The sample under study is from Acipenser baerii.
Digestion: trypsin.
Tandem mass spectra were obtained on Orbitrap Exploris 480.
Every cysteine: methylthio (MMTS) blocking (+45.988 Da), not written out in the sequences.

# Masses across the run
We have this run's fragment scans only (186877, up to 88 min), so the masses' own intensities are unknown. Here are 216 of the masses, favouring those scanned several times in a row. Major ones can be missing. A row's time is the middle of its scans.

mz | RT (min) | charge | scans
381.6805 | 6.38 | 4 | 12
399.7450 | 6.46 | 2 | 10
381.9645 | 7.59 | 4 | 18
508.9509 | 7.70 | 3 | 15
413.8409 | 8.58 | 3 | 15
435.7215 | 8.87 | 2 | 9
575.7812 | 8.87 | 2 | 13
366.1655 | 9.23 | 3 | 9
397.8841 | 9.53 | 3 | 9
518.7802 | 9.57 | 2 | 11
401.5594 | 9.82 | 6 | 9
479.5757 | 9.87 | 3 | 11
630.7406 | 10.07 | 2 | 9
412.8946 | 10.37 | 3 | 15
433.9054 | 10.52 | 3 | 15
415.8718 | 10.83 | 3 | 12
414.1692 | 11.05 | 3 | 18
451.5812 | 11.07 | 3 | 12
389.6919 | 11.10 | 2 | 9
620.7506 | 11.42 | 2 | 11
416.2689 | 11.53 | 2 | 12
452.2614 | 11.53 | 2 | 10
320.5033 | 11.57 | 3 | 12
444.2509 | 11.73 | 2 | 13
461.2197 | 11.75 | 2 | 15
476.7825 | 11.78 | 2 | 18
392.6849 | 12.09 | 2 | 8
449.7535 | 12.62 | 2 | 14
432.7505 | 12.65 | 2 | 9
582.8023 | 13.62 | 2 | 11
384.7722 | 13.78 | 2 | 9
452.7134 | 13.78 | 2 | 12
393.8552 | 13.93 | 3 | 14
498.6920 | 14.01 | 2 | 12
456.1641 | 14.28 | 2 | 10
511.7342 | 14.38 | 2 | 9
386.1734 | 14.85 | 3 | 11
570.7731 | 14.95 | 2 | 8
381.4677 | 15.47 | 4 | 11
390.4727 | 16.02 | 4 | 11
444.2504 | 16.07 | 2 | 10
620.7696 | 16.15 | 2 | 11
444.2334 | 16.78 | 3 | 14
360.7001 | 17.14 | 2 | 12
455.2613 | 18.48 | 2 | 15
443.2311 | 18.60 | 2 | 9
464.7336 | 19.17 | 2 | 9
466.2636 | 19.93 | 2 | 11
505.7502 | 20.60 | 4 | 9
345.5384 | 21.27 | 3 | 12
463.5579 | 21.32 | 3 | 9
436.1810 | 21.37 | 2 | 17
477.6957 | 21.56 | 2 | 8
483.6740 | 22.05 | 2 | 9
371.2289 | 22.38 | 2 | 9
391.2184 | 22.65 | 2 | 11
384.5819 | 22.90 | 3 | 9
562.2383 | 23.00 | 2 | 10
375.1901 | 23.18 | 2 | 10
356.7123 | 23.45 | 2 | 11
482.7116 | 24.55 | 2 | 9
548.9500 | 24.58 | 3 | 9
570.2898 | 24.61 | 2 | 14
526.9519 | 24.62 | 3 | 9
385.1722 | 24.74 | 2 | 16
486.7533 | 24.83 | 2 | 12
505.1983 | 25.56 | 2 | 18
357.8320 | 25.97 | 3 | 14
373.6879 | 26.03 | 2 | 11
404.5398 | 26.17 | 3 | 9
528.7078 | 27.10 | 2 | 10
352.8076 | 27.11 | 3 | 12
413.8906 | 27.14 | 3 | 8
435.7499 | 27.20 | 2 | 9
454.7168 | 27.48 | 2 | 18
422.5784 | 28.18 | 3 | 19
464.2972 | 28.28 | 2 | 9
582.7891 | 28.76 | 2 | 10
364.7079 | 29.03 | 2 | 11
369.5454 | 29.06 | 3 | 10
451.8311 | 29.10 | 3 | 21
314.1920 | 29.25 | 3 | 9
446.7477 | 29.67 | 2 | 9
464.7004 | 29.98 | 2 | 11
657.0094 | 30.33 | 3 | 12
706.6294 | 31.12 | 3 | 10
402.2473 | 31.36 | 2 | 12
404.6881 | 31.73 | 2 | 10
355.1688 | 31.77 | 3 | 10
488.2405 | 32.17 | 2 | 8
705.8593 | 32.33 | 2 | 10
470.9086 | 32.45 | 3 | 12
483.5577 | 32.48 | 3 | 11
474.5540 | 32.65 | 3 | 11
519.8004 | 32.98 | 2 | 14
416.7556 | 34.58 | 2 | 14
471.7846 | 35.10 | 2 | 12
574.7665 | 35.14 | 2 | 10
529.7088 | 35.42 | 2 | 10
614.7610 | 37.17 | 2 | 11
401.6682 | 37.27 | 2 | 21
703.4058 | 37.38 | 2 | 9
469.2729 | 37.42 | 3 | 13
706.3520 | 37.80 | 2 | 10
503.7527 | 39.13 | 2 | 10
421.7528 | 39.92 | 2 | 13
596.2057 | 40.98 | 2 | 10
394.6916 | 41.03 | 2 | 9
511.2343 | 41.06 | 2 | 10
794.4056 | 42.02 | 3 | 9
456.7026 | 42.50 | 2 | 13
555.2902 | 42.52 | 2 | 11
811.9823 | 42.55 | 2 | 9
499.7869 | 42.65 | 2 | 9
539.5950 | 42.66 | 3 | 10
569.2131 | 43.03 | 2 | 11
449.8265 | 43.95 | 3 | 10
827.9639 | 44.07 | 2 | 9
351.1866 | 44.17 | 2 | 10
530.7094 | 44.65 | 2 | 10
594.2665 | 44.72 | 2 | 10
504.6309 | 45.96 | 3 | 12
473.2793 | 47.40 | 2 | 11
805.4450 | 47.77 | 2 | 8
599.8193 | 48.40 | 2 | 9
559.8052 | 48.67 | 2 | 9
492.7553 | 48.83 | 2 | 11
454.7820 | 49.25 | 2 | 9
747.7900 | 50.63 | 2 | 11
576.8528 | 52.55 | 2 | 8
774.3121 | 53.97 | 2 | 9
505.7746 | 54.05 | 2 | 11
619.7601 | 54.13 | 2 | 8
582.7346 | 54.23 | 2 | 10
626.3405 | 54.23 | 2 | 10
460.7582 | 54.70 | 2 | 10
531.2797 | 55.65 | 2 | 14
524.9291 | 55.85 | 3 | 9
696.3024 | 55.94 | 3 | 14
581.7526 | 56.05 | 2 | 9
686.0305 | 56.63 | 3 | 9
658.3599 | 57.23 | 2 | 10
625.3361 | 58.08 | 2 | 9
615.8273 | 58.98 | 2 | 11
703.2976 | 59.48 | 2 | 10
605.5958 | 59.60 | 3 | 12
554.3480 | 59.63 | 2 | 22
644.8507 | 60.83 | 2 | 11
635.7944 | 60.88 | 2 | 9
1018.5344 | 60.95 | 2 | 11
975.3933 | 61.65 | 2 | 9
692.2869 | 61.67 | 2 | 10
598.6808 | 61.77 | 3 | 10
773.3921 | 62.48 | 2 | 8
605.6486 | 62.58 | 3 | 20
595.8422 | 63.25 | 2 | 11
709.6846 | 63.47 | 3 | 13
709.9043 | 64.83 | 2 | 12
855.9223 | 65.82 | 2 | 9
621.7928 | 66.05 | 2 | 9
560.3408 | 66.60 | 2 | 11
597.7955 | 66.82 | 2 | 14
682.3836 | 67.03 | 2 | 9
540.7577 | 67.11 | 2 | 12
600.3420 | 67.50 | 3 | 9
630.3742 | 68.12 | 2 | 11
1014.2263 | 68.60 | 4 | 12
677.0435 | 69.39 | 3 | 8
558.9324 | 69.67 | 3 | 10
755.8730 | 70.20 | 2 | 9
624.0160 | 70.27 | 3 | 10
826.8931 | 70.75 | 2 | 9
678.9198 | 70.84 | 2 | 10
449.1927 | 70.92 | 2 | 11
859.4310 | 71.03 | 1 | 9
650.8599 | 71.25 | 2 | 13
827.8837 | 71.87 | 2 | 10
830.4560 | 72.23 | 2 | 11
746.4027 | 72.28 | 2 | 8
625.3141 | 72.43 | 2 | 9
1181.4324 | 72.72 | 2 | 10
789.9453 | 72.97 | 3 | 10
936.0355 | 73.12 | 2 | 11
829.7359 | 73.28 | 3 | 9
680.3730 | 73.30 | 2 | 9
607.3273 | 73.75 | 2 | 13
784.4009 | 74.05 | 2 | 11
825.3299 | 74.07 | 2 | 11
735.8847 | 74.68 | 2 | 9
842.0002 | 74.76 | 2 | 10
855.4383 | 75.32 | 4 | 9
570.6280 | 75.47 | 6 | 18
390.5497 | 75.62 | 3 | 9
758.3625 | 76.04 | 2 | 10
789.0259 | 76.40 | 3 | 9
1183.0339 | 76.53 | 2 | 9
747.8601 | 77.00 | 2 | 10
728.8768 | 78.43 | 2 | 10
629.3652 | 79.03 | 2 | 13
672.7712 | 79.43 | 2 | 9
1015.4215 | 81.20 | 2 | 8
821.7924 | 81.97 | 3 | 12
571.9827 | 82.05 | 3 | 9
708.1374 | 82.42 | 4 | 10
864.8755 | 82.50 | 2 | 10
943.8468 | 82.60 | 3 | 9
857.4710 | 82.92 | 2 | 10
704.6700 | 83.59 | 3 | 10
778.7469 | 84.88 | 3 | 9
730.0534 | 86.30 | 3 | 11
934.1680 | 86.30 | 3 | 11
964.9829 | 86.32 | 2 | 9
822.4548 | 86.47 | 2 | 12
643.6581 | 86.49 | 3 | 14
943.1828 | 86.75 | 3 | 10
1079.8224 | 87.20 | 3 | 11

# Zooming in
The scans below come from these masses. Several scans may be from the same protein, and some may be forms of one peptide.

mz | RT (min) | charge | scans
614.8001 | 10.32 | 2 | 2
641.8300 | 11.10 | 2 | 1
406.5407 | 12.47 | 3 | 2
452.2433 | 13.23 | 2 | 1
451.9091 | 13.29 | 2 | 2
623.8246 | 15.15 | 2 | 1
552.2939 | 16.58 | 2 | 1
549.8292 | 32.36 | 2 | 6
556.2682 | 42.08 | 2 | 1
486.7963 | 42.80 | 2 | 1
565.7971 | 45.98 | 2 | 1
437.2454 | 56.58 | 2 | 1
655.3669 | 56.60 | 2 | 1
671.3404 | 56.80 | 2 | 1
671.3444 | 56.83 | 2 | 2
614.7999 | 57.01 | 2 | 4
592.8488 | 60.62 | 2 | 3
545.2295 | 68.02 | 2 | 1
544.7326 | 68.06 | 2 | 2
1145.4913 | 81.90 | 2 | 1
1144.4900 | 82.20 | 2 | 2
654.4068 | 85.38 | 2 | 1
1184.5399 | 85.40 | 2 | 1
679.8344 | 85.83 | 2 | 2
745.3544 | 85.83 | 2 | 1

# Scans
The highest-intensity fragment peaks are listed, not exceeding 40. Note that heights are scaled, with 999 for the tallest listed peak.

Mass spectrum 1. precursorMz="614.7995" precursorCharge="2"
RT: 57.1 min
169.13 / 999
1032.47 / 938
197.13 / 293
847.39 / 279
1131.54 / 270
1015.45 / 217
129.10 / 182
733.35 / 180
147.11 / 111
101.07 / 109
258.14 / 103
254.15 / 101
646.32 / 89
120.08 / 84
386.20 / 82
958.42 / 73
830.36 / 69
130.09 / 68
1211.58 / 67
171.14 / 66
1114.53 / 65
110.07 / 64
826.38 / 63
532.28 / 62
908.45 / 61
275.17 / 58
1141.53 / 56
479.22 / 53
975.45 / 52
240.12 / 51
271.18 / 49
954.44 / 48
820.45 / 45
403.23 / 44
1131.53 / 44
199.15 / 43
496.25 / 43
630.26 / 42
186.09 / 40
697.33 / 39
Assignment: PVGQNSNEQQK (firm)
Protein: Vitellogenin (EOD39_12989, A0A662YPP2, Acipenser ruthenus)
Matched peaks:
169.13,a2
1032.47,y9
197.13,b2
847.39,y7
1131.54,y10
1015.45,y9-NH3
733.35,y6
147.11,y1
254.15,b3
646.32,y5
386.20,y3-NH3
958.42,y8-NH3
830.36,y7-NH3
130.09,y1-NH3
1114.53,y10-NH3
826.38,b8
532.28,y4
275.17,y2
479.22,b5-NH3
975.45,y8
954.44,b9
403.23,y3
496.25,b5
186.09,int GQ
697.33,b7

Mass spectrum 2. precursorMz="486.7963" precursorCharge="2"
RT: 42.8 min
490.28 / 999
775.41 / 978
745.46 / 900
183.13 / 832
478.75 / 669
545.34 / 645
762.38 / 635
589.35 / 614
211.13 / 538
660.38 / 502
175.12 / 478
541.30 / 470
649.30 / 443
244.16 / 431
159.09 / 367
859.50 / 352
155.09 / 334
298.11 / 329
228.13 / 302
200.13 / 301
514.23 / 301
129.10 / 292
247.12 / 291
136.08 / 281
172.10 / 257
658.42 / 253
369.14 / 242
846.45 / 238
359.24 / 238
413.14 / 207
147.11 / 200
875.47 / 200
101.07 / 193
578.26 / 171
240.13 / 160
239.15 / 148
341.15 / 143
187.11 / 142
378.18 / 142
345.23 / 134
Assignment: LNSLSIGLR (firm)
Protein: Delta-1-pyrroline-5-carboxylate synthase (EOD39_9700, A0A444U019, Acipenser ruthenus)
Matched peaks:
745.46,y7
545.34,y5
175.12,y1
859.50,y8
228.13,b2
658.42,y6
345.23,y3

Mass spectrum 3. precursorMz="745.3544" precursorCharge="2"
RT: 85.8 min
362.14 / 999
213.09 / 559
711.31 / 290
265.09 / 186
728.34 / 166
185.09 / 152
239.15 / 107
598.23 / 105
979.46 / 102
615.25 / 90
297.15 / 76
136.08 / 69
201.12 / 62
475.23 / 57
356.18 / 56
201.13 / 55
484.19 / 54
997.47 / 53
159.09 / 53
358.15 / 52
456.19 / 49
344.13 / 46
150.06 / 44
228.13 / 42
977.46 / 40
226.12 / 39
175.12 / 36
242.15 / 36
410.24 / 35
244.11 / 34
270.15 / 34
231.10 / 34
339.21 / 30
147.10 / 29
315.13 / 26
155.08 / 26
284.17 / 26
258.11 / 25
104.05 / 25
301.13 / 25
Assignment: QEGWNILSSLPDM (firm)
Protein: Vitellogenin (EOD39_12989, A0A662YPP2, Acipenser ruthenus)
Matched peaks:
362.14,y3
213.09,int PD
711.31,b6-NH3
265.09,y2
728.34,b6
185.09,int PD-CO
598.23,b5-NH3
615.25,b5
201.12,int LS
475.23,y4
484.19,b4-NH3
997.47,b9-H2O
159.09,imm(W)
358.15,int GWN
344.13,y3-H2O
150.06,y1
228.13,int NI
244.11,int GW
315.13,b3
258.11,b2
104.05,imm(M)
301.13,int WN

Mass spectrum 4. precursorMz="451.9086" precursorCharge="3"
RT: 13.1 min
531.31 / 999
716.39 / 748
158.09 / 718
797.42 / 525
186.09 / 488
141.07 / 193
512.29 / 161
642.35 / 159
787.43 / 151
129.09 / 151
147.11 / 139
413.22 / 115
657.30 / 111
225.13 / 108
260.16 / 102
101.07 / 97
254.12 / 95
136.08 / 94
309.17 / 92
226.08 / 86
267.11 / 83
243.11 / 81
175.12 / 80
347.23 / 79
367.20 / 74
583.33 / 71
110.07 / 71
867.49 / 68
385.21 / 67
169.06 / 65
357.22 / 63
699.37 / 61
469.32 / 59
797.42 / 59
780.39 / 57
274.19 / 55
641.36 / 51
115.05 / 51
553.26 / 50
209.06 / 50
Assignment: YLHENIAVTHR selected as M+1 (firm)
Protein: Delta-1-pyrroline-5-carboxylate synthase (EOD39_9700, A0A444U019, Acipenser ruthenus)
Matched peaks:
158.09,y1-NH3
512.29,y4
413.22,y3
657.30,b5
136.08,imm(Y)
175.12,y1
583.33,y5
110.07,imm(H)

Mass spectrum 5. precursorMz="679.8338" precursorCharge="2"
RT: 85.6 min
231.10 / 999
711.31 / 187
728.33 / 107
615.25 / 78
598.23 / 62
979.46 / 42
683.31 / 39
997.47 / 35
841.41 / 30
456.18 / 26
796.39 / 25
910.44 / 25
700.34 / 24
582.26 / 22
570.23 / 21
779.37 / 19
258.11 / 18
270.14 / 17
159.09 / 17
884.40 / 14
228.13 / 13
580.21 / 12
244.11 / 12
Against scan 3, this peptide measures about 131.04 Da lighter. Recurring here: that scan's b2, b5 and b6. Shifted by that mass: that scan's y3 to 231.10 (y2 here).
Assignment: QEGWNILSSLPD (good)
Protein: Vitellogenin (EOD39_12989, A0A662YPP2, Acipenser ruthenus)
Matched peaks:
231.10,y2
711.31,b6-NH3
728.33,b6
615.25,b5
598.23,b5-NH3
997.47,b9-H2O
841.41,b7
910.44,b8-H2O
700.34,a6
258.11,b2
159.09,imm(W)
228.13,int NI
244.11,int GW

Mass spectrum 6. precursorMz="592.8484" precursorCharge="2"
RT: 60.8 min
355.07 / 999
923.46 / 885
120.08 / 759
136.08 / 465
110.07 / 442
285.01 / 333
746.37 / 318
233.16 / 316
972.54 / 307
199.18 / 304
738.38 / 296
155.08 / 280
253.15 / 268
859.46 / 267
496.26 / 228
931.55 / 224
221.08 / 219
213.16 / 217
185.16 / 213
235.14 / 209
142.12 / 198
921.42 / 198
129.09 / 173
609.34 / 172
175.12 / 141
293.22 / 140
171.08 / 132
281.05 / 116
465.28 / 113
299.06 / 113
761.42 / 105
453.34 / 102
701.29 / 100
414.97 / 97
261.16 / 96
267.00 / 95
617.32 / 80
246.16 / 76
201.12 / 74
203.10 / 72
Assignment: VLLIELEEAR (firm)
Protein: Nucleoprotein TPR (EOD39_4679, A0A662YYV5, Acipenser ruthenus)
Matched peaks:
746.37,y6
972.54,y8
859.46,y7
213.16,b2
185.16,a2
175.12,y1
617.32,y5
246.16,y2

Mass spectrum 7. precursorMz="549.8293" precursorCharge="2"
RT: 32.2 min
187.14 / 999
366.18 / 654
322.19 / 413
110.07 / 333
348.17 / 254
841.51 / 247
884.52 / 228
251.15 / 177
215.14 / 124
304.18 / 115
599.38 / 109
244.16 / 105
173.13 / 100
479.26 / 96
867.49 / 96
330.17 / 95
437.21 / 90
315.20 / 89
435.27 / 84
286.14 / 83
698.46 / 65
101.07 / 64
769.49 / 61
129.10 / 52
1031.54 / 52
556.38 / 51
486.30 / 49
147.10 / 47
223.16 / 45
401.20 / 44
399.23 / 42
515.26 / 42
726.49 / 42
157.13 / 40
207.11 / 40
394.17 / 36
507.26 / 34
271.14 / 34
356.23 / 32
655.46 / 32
Assignment: ITDAVNKLPK (tentative) / IDTAVNKLPK (speculative)
Two adjacent residues could be the other way round.
Matched peaks under the best match:
187.14,a2
884.52,y8
215.14,b2
599.38,y5
244.16,y2
867.49,y8-NH3
330.17,b3
286.14,int DAV
698.46,y6
769.49,y7
129.10,y1-H2O
401.20,b4
356.23,int NKL

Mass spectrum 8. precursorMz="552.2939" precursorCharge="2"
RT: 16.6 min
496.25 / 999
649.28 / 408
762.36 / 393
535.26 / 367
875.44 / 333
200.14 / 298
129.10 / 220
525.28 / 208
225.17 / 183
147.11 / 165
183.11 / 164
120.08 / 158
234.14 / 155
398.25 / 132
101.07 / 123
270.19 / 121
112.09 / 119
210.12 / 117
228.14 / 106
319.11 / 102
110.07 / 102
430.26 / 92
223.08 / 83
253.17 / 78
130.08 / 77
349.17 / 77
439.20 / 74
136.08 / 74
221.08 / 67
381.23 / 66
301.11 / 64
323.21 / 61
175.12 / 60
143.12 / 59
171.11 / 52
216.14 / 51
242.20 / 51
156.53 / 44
Assignment: QVILDGQDSK selected as M+1 (firm)
Protein: Vitellogenin (EOD39_12989, A0A662YPP2, Acipenser ruthenus)
Matched peaks:
649.28,y6
762.36,y7
875.44,y8
200.14,a2
129.10,y1-H2O
147.11,y1
234.14,y2
101.07,a1
210.12,b2-H2O
228.14,b2
349.17,y3
301.11,int DGQ
323.21,b3-H2O
216.14,y2-H2O

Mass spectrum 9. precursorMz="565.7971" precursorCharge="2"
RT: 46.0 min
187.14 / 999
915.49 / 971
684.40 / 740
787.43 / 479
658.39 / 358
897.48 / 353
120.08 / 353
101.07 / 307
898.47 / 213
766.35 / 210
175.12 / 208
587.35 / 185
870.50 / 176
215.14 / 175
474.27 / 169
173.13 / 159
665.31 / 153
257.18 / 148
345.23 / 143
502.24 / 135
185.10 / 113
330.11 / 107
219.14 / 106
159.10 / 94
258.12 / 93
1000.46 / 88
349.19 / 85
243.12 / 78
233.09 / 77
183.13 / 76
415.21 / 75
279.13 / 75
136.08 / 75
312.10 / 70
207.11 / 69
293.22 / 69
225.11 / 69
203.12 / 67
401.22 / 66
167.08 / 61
Assignment: EMSVPVLEAR (good)
Protein: Delta-1-pyrroline-5-carboxylate synthase (EOD39_9700, A0A444U019, Acipenser ruthenus)
Matched peaks:
684.40,y6
175.12,y1
587.35,y5
870.50,y8
330.11,b3-H2O
233.09,a2

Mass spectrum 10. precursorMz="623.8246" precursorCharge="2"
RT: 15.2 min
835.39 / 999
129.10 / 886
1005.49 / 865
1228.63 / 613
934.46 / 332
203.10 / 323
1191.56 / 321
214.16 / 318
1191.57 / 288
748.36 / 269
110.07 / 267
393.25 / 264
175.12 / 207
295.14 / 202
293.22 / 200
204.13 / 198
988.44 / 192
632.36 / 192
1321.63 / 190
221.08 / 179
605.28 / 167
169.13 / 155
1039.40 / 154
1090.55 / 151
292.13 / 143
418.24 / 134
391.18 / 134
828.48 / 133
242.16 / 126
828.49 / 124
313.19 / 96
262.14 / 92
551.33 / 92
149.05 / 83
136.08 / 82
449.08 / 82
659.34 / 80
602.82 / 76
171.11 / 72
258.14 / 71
Assignment: QIAVSSQDSVGR (firm)
Protein: Delta-1-pyrroline-5-carboxylate synthase (EOD39_9700, A0A444U019, Acipenser ruthenus)
Matched peaks:
835.39,y8
1005.49,y10
934.46,y9
214.16,a2
748.36,y7
175.12,y1
418.24,y4
313.19,b3
258.14,int AVS

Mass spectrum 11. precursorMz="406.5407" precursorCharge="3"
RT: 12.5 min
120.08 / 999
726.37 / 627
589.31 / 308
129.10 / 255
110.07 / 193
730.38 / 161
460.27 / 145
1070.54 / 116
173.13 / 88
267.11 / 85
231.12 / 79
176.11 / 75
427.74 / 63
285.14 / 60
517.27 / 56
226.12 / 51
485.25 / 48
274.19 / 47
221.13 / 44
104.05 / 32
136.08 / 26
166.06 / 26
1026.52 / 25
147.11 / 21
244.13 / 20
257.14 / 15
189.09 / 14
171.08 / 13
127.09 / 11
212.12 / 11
Assignment: FTDKHEWVR (firm)
Protein: Glycine cleavage system H protein (EOD39_3094, A0A444TWL0, Acipenser ruthenus)
Matched peaks:
120.08,imm(F)
726.37,y5
589.31,y4
110.07,imm(H)
460.27,y3
1070.54,y8
427.74,y6++
485.25,y7++
274.19,y2
221.13,a2
244.13,int DK

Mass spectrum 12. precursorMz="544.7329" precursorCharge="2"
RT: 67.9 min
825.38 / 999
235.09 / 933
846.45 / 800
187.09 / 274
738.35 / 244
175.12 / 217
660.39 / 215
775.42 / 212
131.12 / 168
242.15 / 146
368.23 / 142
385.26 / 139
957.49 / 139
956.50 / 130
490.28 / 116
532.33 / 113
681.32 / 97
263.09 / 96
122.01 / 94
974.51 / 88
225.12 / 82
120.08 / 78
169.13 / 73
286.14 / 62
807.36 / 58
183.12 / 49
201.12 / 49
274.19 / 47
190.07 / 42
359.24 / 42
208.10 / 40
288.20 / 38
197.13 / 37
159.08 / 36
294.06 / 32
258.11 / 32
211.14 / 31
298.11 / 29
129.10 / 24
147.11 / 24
Assignment: CLSGCFPLR selected as M+1 (firm)
Protein: Vitellogenin (EOD39_12989, A0A662YPP2, Acipenser ruthenus)
Matched peaks:
825.38,y7
235.09,a2
738.35,y6
175.12,y1
368.23,y3-NH3
385.26,y3
532.33,y4
681.32,y5
263.09,b2
122.01,a1
120.08,imm(F)
807.36,y7-H2O
201.12,int LS
288.20,y2
294.06,int SGC
211.14,int PL

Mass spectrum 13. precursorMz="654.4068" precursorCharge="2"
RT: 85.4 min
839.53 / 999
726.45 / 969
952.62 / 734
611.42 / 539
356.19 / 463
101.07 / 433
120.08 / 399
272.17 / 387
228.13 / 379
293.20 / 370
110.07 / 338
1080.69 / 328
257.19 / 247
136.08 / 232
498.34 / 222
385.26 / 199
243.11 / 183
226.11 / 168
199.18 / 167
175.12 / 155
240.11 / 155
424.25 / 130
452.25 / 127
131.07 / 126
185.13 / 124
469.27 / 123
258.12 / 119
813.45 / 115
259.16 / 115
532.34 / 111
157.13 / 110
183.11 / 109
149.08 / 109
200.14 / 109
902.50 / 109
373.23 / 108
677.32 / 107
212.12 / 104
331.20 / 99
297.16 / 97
Assignment: LNQLIDLIIPR (firm)
Protein: Delta-1-pyrroline-5-carboxylate synthase (EOD39_9700, A0A444U019, Acipenser ruthenus)
Matched peaks:
839.53,y7
726.45,y6
952.62,y8
611.42,y5
356.19,b3
101.07,imm(Q)
272.17,y2
228.13,b2
498.34,y4
385.26,y3
243.11,int NQ
175.12,y1
452.25,b4-NH3
469.27,b4
200.14,a2

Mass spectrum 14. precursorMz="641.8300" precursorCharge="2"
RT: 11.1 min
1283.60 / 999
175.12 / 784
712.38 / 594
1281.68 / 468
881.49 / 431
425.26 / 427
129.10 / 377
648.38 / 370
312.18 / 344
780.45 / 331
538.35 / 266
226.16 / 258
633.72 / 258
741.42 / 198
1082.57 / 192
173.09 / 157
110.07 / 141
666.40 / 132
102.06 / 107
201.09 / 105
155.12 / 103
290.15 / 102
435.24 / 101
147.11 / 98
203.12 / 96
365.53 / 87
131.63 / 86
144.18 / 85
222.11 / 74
Assignment: EASNTNQILHR (firm)
Protein: Delta-1-pyrroline-5-carboxylate synthase (EOD39_9700, A0A444U019, Acipenser ruthenus)
Matched peaks:
175.12,y1
881.49,y7
425.26,y3
312.18,y2
780.45,y6
538.35,y4
1082.57,y9
173.09,a2
110.07,imm(H)
666.40,y5
102.06,a1
201.09,b2

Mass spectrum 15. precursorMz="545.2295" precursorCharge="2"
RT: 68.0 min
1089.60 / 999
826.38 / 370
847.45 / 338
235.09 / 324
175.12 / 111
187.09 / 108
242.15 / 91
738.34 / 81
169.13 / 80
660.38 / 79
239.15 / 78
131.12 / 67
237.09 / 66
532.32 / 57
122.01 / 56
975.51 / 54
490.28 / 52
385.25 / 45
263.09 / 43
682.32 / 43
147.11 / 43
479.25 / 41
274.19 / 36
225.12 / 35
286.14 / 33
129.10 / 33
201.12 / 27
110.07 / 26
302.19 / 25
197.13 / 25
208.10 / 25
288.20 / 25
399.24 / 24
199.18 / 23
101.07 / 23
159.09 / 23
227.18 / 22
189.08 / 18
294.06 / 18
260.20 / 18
Assignment: CLSGCFPLR selected as M+2 (good)
Protein: Vitellogenin (EOD39_12989, A0A662YPP2, Acipenser ruthenus)
Matched peaks:
235.09,a2
175.12,y1
738.34,y6
532.32,y4
122.01,a1
385.25,y3
263.09,b2
288.20,y2
294.06,int SGC

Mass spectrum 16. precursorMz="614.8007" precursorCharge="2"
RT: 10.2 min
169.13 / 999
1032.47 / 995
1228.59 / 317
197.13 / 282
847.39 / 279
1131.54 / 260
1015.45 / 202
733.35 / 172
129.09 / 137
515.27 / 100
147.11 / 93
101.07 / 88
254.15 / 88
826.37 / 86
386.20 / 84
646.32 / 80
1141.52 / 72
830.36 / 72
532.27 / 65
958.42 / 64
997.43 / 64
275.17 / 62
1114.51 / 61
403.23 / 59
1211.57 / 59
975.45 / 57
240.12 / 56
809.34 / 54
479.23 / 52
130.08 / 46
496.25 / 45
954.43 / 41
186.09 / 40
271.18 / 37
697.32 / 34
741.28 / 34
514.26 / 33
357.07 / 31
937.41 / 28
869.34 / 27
The same precursor as scan 1, but 47 min earlier. Shared peaks include scan 1's y3, y4, y5, y6, y7, y8, y9 and y10.
Assignment: PVGQNSNEQQK (firm)
Protein: Vitellogenin (EOD39_12989, A0A662YPP2, Acipenser ruthenus)
Matched peaks:
169.13,a2
1032.47,y9
1228.59,precursor
197.13,b2
847.39,y7
1131.54,y10
1015.45,y9-NH3
733.35,y6
147.11,y1
254.15,b3
826.37,b8
386.20,y3-NH3
646.32,y5
830.36,y7-NH3
532.27,y4
958.42,y8-NH3
275.17,y2
1114.51,y10-NH3
403.23,y3
975.45,y8
809.34,b8-NH3
479.23,b5-NH3
496.25,b5
954.43,b9
186.09,int GQ
697.32,b7
514.26,y4-H2O
937.41,b9-NH3

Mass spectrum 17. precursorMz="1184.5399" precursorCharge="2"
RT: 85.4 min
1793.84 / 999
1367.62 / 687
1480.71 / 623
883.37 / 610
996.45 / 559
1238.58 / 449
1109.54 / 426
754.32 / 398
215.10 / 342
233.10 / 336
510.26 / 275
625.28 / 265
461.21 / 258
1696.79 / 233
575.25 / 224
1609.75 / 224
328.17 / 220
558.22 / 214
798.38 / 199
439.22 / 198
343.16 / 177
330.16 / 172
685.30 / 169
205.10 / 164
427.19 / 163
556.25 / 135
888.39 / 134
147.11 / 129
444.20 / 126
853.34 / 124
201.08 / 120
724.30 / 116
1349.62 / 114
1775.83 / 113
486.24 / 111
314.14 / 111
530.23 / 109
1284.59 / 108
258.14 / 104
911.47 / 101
Assignment: MTLDNPSELEELLEEDAYEK (firm)
Protein: Glycine cleavage system H protein (EOD39_3094, A0A444TWL0, Acipenser ruthenus)
Matched peaks:
1793.84,y15
1367.62,y11
1480.71,y12
883.37,y7
996.45,y8
1238.58,y10
1109.54,y9
754.32,y6
233.10,b2
510.26,y4
625.28,y5
461.21,b4
1696.79,y14
575.25,b5
1609.75,y13
328.17,b3-H2O
558.22,b5-NH3
439.22,y3
343.16,int LDN
205.10,a2
147.11,y1
1349.62,y11-H2O
1775.83,y15-H2O
314.14,int PSE
258.14,y2-H2O

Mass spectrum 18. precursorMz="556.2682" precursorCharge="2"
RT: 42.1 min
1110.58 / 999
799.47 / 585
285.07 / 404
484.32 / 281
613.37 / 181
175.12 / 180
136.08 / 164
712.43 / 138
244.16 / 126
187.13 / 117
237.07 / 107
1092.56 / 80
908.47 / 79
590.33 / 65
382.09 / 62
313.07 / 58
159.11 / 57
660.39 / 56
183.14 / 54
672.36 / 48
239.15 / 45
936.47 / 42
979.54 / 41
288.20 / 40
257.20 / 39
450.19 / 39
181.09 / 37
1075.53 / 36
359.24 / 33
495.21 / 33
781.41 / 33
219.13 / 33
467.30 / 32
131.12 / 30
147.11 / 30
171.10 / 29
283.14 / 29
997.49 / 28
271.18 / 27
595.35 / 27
Assignment: CYSVEPVLR (firm)
Protein: Vitellogenin (EOD39_12989, A0A662YPP2, Acipenser ruthenus)
Matched peaks:
799.47,y7
285.07,a2
484.32,y4
613.37,y5
175.12,y1
136.08,imm(Y)
712.43,y6
382.09,b3-H2O
313.07,b2
288.20,y2
467.30,y4-NH3
271.18,y2-NH3
595.35,y5-H2O

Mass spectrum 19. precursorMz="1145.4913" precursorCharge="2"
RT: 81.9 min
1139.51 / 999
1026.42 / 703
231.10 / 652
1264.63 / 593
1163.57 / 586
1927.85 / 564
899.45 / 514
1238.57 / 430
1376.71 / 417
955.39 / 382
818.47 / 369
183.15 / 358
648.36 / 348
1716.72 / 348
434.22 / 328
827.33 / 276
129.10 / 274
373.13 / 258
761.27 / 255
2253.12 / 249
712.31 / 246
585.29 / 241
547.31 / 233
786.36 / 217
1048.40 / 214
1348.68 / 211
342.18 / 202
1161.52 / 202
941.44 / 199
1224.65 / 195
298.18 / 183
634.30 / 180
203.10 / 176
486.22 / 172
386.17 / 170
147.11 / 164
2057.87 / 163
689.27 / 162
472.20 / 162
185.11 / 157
Assignment: TEMPISCNQVLAQDCTSDLK selected as M+2 (good)
Protein: Vitellogenin (EOD39_12989, A0A662YPP2, Acipenser ruthenus)
Matched peaks:
1139.51,y10
1026.42,y9
231.10,b2
1238.57,y11
955.39,y8
1716.72,y15
827.33,y7
129.10,y1-H2O
712.31,y6
342.18,int MPI
298.18,int PIS
203.10,a2
147.11,y1
2057.87,y18
689.27,int PISCNQ

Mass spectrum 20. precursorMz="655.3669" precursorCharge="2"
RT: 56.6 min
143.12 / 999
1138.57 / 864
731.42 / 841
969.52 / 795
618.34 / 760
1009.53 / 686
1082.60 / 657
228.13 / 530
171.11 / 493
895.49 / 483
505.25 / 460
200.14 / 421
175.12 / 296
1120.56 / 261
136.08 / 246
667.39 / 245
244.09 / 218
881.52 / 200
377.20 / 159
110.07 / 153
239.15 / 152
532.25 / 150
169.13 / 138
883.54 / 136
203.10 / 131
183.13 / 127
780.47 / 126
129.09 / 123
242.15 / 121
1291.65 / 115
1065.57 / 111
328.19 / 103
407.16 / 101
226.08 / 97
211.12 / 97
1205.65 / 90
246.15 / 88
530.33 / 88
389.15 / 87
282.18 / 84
Assignment: NLNSTLHELLR (firm)
Protein: Delta-1-pyrroline-5-carboxylate synthase (EOD39_9700, A0A444U019, Acipenser ruthenus)
Matched peaks:
1082.60,y9
228.13,b2
200.14,a2
175.12,y1
667.39,y5
881.52,y7
110.07,imm(H)
780.47,y6
1065.57,y9-NH3
530.33,y4
Looks chimeric with: AVENYLIQMAR, 2+, precursor 654.34. Ions: b2 171.11, y3 377.20, y4 505.25, y5 618.34, y6 731.42

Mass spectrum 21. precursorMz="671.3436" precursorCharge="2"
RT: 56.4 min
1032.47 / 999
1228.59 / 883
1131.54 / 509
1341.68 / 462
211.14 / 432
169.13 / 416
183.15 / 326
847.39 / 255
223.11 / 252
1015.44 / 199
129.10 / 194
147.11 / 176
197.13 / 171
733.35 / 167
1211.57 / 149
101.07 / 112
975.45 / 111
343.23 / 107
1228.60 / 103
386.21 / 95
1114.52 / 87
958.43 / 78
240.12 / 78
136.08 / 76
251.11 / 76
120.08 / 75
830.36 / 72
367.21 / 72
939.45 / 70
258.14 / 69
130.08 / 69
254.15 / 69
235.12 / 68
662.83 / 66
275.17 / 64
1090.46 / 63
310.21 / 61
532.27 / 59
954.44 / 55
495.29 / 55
Relative to scan 16, the neutral mass is about 113.09 Da heavier. Shared peaks include that scan's y1, y2, y4, y6, y7, y8, y9 and y10. Moved by the same mass: scan 16's b2 to 310.21 (b3 here), b8 to 939.45 (b9 here).
Assignment: LPVGQNSNEQQK (firm)
Protein: Vitellogenin (EOD39_12989, A0A662YPP2, Acipenser ruthenus)
Matched peaks:
1032.47,y9
1228.59,y11
1131.54,y10
1341.68,precursor
211.14,b2
169.13,int PV-CO
183.15,a2
847.39,y7
1015.44,y9-NH3
147.11,y1
197.13,int PV
733.35,y6
1211.57,y11-NH3
101.07,imm(Q)
975.45,y8
386.21,y3-NH3
1114.52,y10-NH3
958.43,y8-NH3
830.36,y7-NH3
939.45,b9
254.15,int PVG
662.83,precursor-NH3++
275.17,y2
310.21,b3
532.27,y4

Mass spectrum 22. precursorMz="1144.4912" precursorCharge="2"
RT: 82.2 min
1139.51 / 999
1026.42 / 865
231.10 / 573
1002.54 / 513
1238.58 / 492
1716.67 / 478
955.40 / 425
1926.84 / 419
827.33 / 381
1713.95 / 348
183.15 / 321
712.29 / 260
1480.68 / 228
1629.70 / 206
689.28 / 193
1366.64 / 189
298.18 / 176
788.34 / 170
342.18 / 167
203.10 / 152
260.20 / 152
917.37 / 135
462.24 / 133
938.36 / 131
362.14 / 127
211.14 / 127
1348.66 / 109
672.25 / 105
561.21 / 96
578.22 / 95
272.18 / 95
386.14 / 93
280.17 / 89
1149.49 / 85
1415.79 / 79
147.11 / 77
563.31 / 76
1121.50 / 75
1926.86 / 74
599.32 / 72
Assignment: TEMPISCNQVLAQDCTSDLK (firm)
Protein: Vitellogenin (EOD39_12989, A0A662YPP2, Acipenser ruthenus)
Matched peaks:
1139.51,y10
1026.42,y9
231.10,b2
1238.58,y11
955.40,y8
1926.84,y17
827.33,y7
183.15,int PI-CO
712.29,y6
1480.68,y13
1629.70,y14
689.28,int PISCNQ
1366.64,y12
298.18,int PIS
342.18,int MPI
203.10,a2
260.20,y2
938.36,y8-NH3
362.14,b3
211.14,int PI
561.21,int PISCN
280.17,int PIS-H2O
1149.49,b10
147.11,y1
563.31,y5
1121.50,y10-H2O

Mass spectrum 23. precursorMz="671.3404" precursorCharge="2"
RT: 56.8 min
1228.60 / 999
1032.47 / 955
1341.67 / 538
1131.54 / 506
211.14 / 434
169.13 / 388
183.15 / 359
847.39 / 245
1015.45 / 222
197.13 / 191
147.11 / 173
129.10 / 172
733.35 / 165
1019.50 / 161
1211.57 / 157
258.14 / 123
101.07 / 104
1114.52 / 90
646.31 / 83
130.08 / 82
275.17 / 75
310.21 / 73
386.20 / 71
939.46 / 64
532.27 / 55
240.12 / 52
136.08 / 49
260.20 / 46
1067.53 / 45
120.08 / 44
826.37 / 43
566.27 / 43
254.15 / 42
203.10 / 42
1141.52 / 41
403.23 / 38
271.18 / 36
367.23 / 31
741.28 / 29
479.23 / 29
The same precursor as scan 21 and at about the same time. Shared peaks include scan 21's b9, y2, y4, y6, y7, y9, y10 and y11.
Assignment: LPVGQNSNEQQK (firm)
Protein: Vitellogenin (EOD39_12989, A0A662YPP2, Acipenser ruthenus)
Matched peaks:
1228.60,y11
1032.47,y9
1341.67,precursor
1131.54,y10
211.14,b2
169.13,int PV-CO
183.15,a2
847.39,y7
1015.45,y9-NH3
197.13,int PV
733.35,y6
1211.57,y11-NH3
101.07,imm(Q)
1114.52,y10-NH3
646.31,y5
275.17,y2
310.21,b3
386.20,y3-NH3
939.46,b9
532.27,y4
1067.53,b10
566.27,y10++
254.15,int PVG
403.23,y3
367.23,b4
479.23,y8-H2O++

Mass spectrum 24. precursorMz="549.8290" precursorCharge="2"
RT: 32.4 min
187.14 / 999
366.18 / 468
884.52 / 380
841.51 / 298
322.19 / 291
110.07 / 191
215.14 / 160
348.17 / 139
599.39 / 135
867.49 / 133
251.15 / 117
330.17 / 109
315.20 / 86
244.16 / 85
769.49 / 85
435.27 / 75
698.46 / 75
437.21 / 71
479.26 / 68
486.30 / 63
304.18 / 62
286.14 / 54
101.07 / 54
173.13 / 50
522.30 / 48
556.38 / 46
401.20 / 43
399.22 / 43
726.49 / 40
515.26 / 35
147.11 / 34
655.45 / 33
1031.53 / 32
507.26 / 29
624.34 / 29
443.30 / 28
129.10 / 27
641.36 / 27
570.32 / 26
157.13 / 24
Assignment: ITDAVNKLPK (tentative) / IDTAVNKLPK (speculative)
Two adjacent residues could be the other way round.
Matched peaks under the best match:
187.14,a2
884.52,y8
215.14,b2
599.39,y5
867.49,y8-NH3
330.17,b3
244.16,y2
769.49,y7
698.46,y6
401.20,b4
129.10,y1-H2O

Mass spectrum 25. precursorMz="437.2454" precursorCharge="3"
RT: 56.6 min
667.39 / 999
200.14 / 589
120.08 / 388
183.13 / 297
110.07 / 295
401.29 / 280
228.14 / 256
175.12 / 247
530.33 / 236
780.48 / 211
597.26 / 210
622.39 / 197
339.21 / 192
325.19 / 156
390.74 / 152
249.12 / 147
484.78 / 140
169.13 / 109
The same neutral mass as scan 20, at another charge and at about the same time. The peaks in common include scan 20's b2, y1, y4, y5 and y6.
Assignment: NLNSTLHELLR (firm)
Protein: Delta-1-pyrroline-5-carboxylate synthase (EOD39_9700, A0A444U019, Acipenser ruthenus)
Matched peaks:
667.39,y5
200.14,a2
110.07,imm(H)
401.29,y3
228.14,b2
175.12,y1
530.33,y4
780.48,y6
325.19,y5-H2O++
390.74,y6++
484.78,y8++

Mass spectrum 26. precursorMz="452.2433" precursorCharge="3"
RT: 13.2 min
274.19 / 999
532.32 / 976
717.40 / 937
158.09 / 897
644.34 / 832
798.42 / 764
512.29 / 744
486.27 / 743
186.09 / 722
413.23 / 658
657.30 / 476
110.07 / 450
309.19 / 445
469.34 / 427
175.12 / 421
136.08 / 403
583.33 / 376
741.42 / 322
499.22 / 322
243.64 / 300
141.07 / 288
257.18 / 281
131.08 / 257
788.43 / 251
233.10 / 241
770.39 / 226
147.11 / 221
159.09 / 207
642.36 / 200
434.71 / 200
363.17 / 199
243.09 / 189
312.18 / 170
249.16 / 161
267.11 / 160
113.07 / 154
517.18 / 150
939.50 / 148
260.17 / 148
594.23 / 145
Assignment: YLHENIAVTHR selected as M+2 (firm)
Protein: Delta-1-pyrroline-5-carboxylate synthase (EOD39_9700, A0A444U019, Acipenser ruthenus)
Matched peaks:
158.09,y1-NH3
512.29,y4
413.23,y3
657.30,b5
110.07,imm(H)
175.12,y1
136.08,imm(Y)
583.33,y5
770.39,b6
312.18,y2
249.16,a2
939.50,y8

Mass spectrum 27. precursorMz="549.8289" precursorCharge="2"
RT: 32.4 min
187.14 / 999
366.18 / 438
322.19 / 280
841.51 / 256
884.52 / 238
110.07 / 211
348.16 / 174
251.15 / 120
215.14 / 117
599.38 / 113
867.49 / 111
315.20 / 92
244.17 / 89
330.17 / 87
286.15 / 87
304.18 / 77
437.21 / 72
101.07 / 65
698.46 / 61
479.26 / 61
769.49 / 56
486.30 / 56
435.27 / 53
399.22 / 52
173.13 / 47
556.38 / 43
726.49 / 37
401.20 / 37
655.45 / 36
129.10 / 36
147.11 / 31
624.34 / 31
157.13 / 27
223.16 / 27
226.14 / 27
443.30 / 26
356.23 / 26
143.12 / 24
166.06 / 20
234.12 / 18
Assignment: ITDAVNKLPK (tentative) / IDTAVNKLPK (speculative)
Two adjacent residues could be the other way round.
Matched peaks under the best match:
187.14,a2
884.52,y8
215.14,b2
599.38,y5
867.49,y8-NH3
244.17,y2
330.17,b3
698.46,y6
769.49,y7
401.20,b4
129.10,y1-H2O
356.23,int NKL

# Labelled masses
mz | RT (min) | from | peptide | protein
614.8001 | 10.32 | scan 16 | PVGQNSNEQQK | Vitellogenin (A0A662YPP2)
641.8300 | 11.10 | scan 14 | EASNTNQILHR | Delta-1-pyrroline-5-carboxylate synthase (A0A444U019)
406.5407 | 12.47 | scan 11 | FTDKHEWVR | Glycine cleavage system H protein (A0A444TWL0)
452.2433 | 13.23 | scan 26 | YLHENIAVTHR selected as M+2 | Delta-1-pyrroline-5-carboxylate synthase (A0A444U019)
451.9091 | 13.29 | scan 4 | YLHENIAVTHR selected as M+1 | Delta-1-pyrroline-5-carboxylate synthase (A0A444U019)
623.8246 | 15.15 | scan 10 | QIAVSSQDSVGR | Delta-1-pyrroline-5-carboxylate synthase (A0A444U019)
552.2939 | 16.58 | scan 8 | QVILDGQDSK selected as M+1 | Vitellogenin (A0A662YPP2)
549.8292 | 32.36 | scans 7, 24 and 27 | ITDAVNKLPK (uncertain) | -
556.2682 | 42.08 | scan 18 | CYSVEPVLR | Vitellogenin (A0A662YPP2)
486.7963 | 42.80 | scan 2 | LNSLSIGLR | Delta-1-pyrroline-5-carboxylate synthase (A0A444U019)
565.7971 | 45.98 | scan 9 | EMSVPVLEAR | Delta-1-pyrroline-5-carboxylate synthase (A0A444U019)
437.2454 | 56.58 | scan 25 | NLNSTLHELLR | Delta-1-pyrroline-5-carboxylate synthase (A0A444U019)
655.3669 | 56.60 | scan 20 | NLNSTLHELLR | Delta-1-pyrroline-5-carboxylate synthase (A0A444U019)
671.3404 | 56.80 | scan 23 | LPVGQNSNEQQK | Vitellogenin (A0A662YPP2)
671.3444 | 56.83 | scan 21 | LPVGQNSNEQQK | Vitellogenin (A0A662YPP2)
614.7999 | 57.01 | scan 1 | PVGQNSNEQQK | Vitellogenin (A0A662YPP2)
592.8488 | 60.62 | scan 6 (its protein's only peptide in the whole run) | VLLIELEEAR | Nucleoprotein TPR (A0A662YYV5) (rests on one peptide)
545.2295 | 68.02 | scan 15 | CLSGCFPLR selected as M+2 | Vitellogenin (A0A662YPP2)
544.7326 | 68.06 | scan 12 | CLSGCFPLR selected as M+1 | Vitellogenin (A0A662YPP2)
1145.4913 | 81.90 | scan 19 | TEMPISCNQVLAQDCTSDLK selected as M+2 | Vitellogenin (A0A662YPP2)
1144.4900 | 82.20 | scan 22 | TEMPISCNQVLAQDCTSDLK | Vitellogenin (A0A662YPP2)
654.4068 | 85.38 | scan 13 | LNQLIDLIIPR | Delta-1-pyrroline-5-carboxylate synthase (A0A444U019)
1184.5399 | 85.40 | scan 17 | MTLDNPSELEELLEEDAYEK | Glycine cleavage system H protein (A0A444TWL0)
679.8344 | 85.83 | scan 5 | QEGWNILSSLPD | Vitellogenin (A0A662YPP2)
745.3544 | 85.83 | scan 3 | QEGWNILSSLPDM | Vitellogenin (A0A662YPP2)

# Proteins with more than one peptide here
- Scans 1, 3, 5, 8, 12, 15, 16, 18, 19, 21, 22 and 23: 8 peptides of Vitellogenin (EOD39_12989, A0A662YPP2, Acipenser ruthenus). These scans cover residues 1334-1358, 1384-1403 and 1558-1585 of its 1635 residues.
- Scans 2, 4, 9, 10, 13, 14, 20, 25 and 26: 7 peptides of Delta-1-pyrroline-5-carboxylate synthase (EOD39_9700, A0A444U019, Acipenser ruthenus). These scans cover residues 163-172, 215-225, 446-466, 521-531, 561-571 and 795-805 of its 808 residues.
- Scans 11 and 17: 2 peptides of Glycine cleavage system H protein (EOD39_3094, A0A444TWL0, Acipenser ruthenus). These scans cover residues 54-62 and 148-167 of its 174 residues.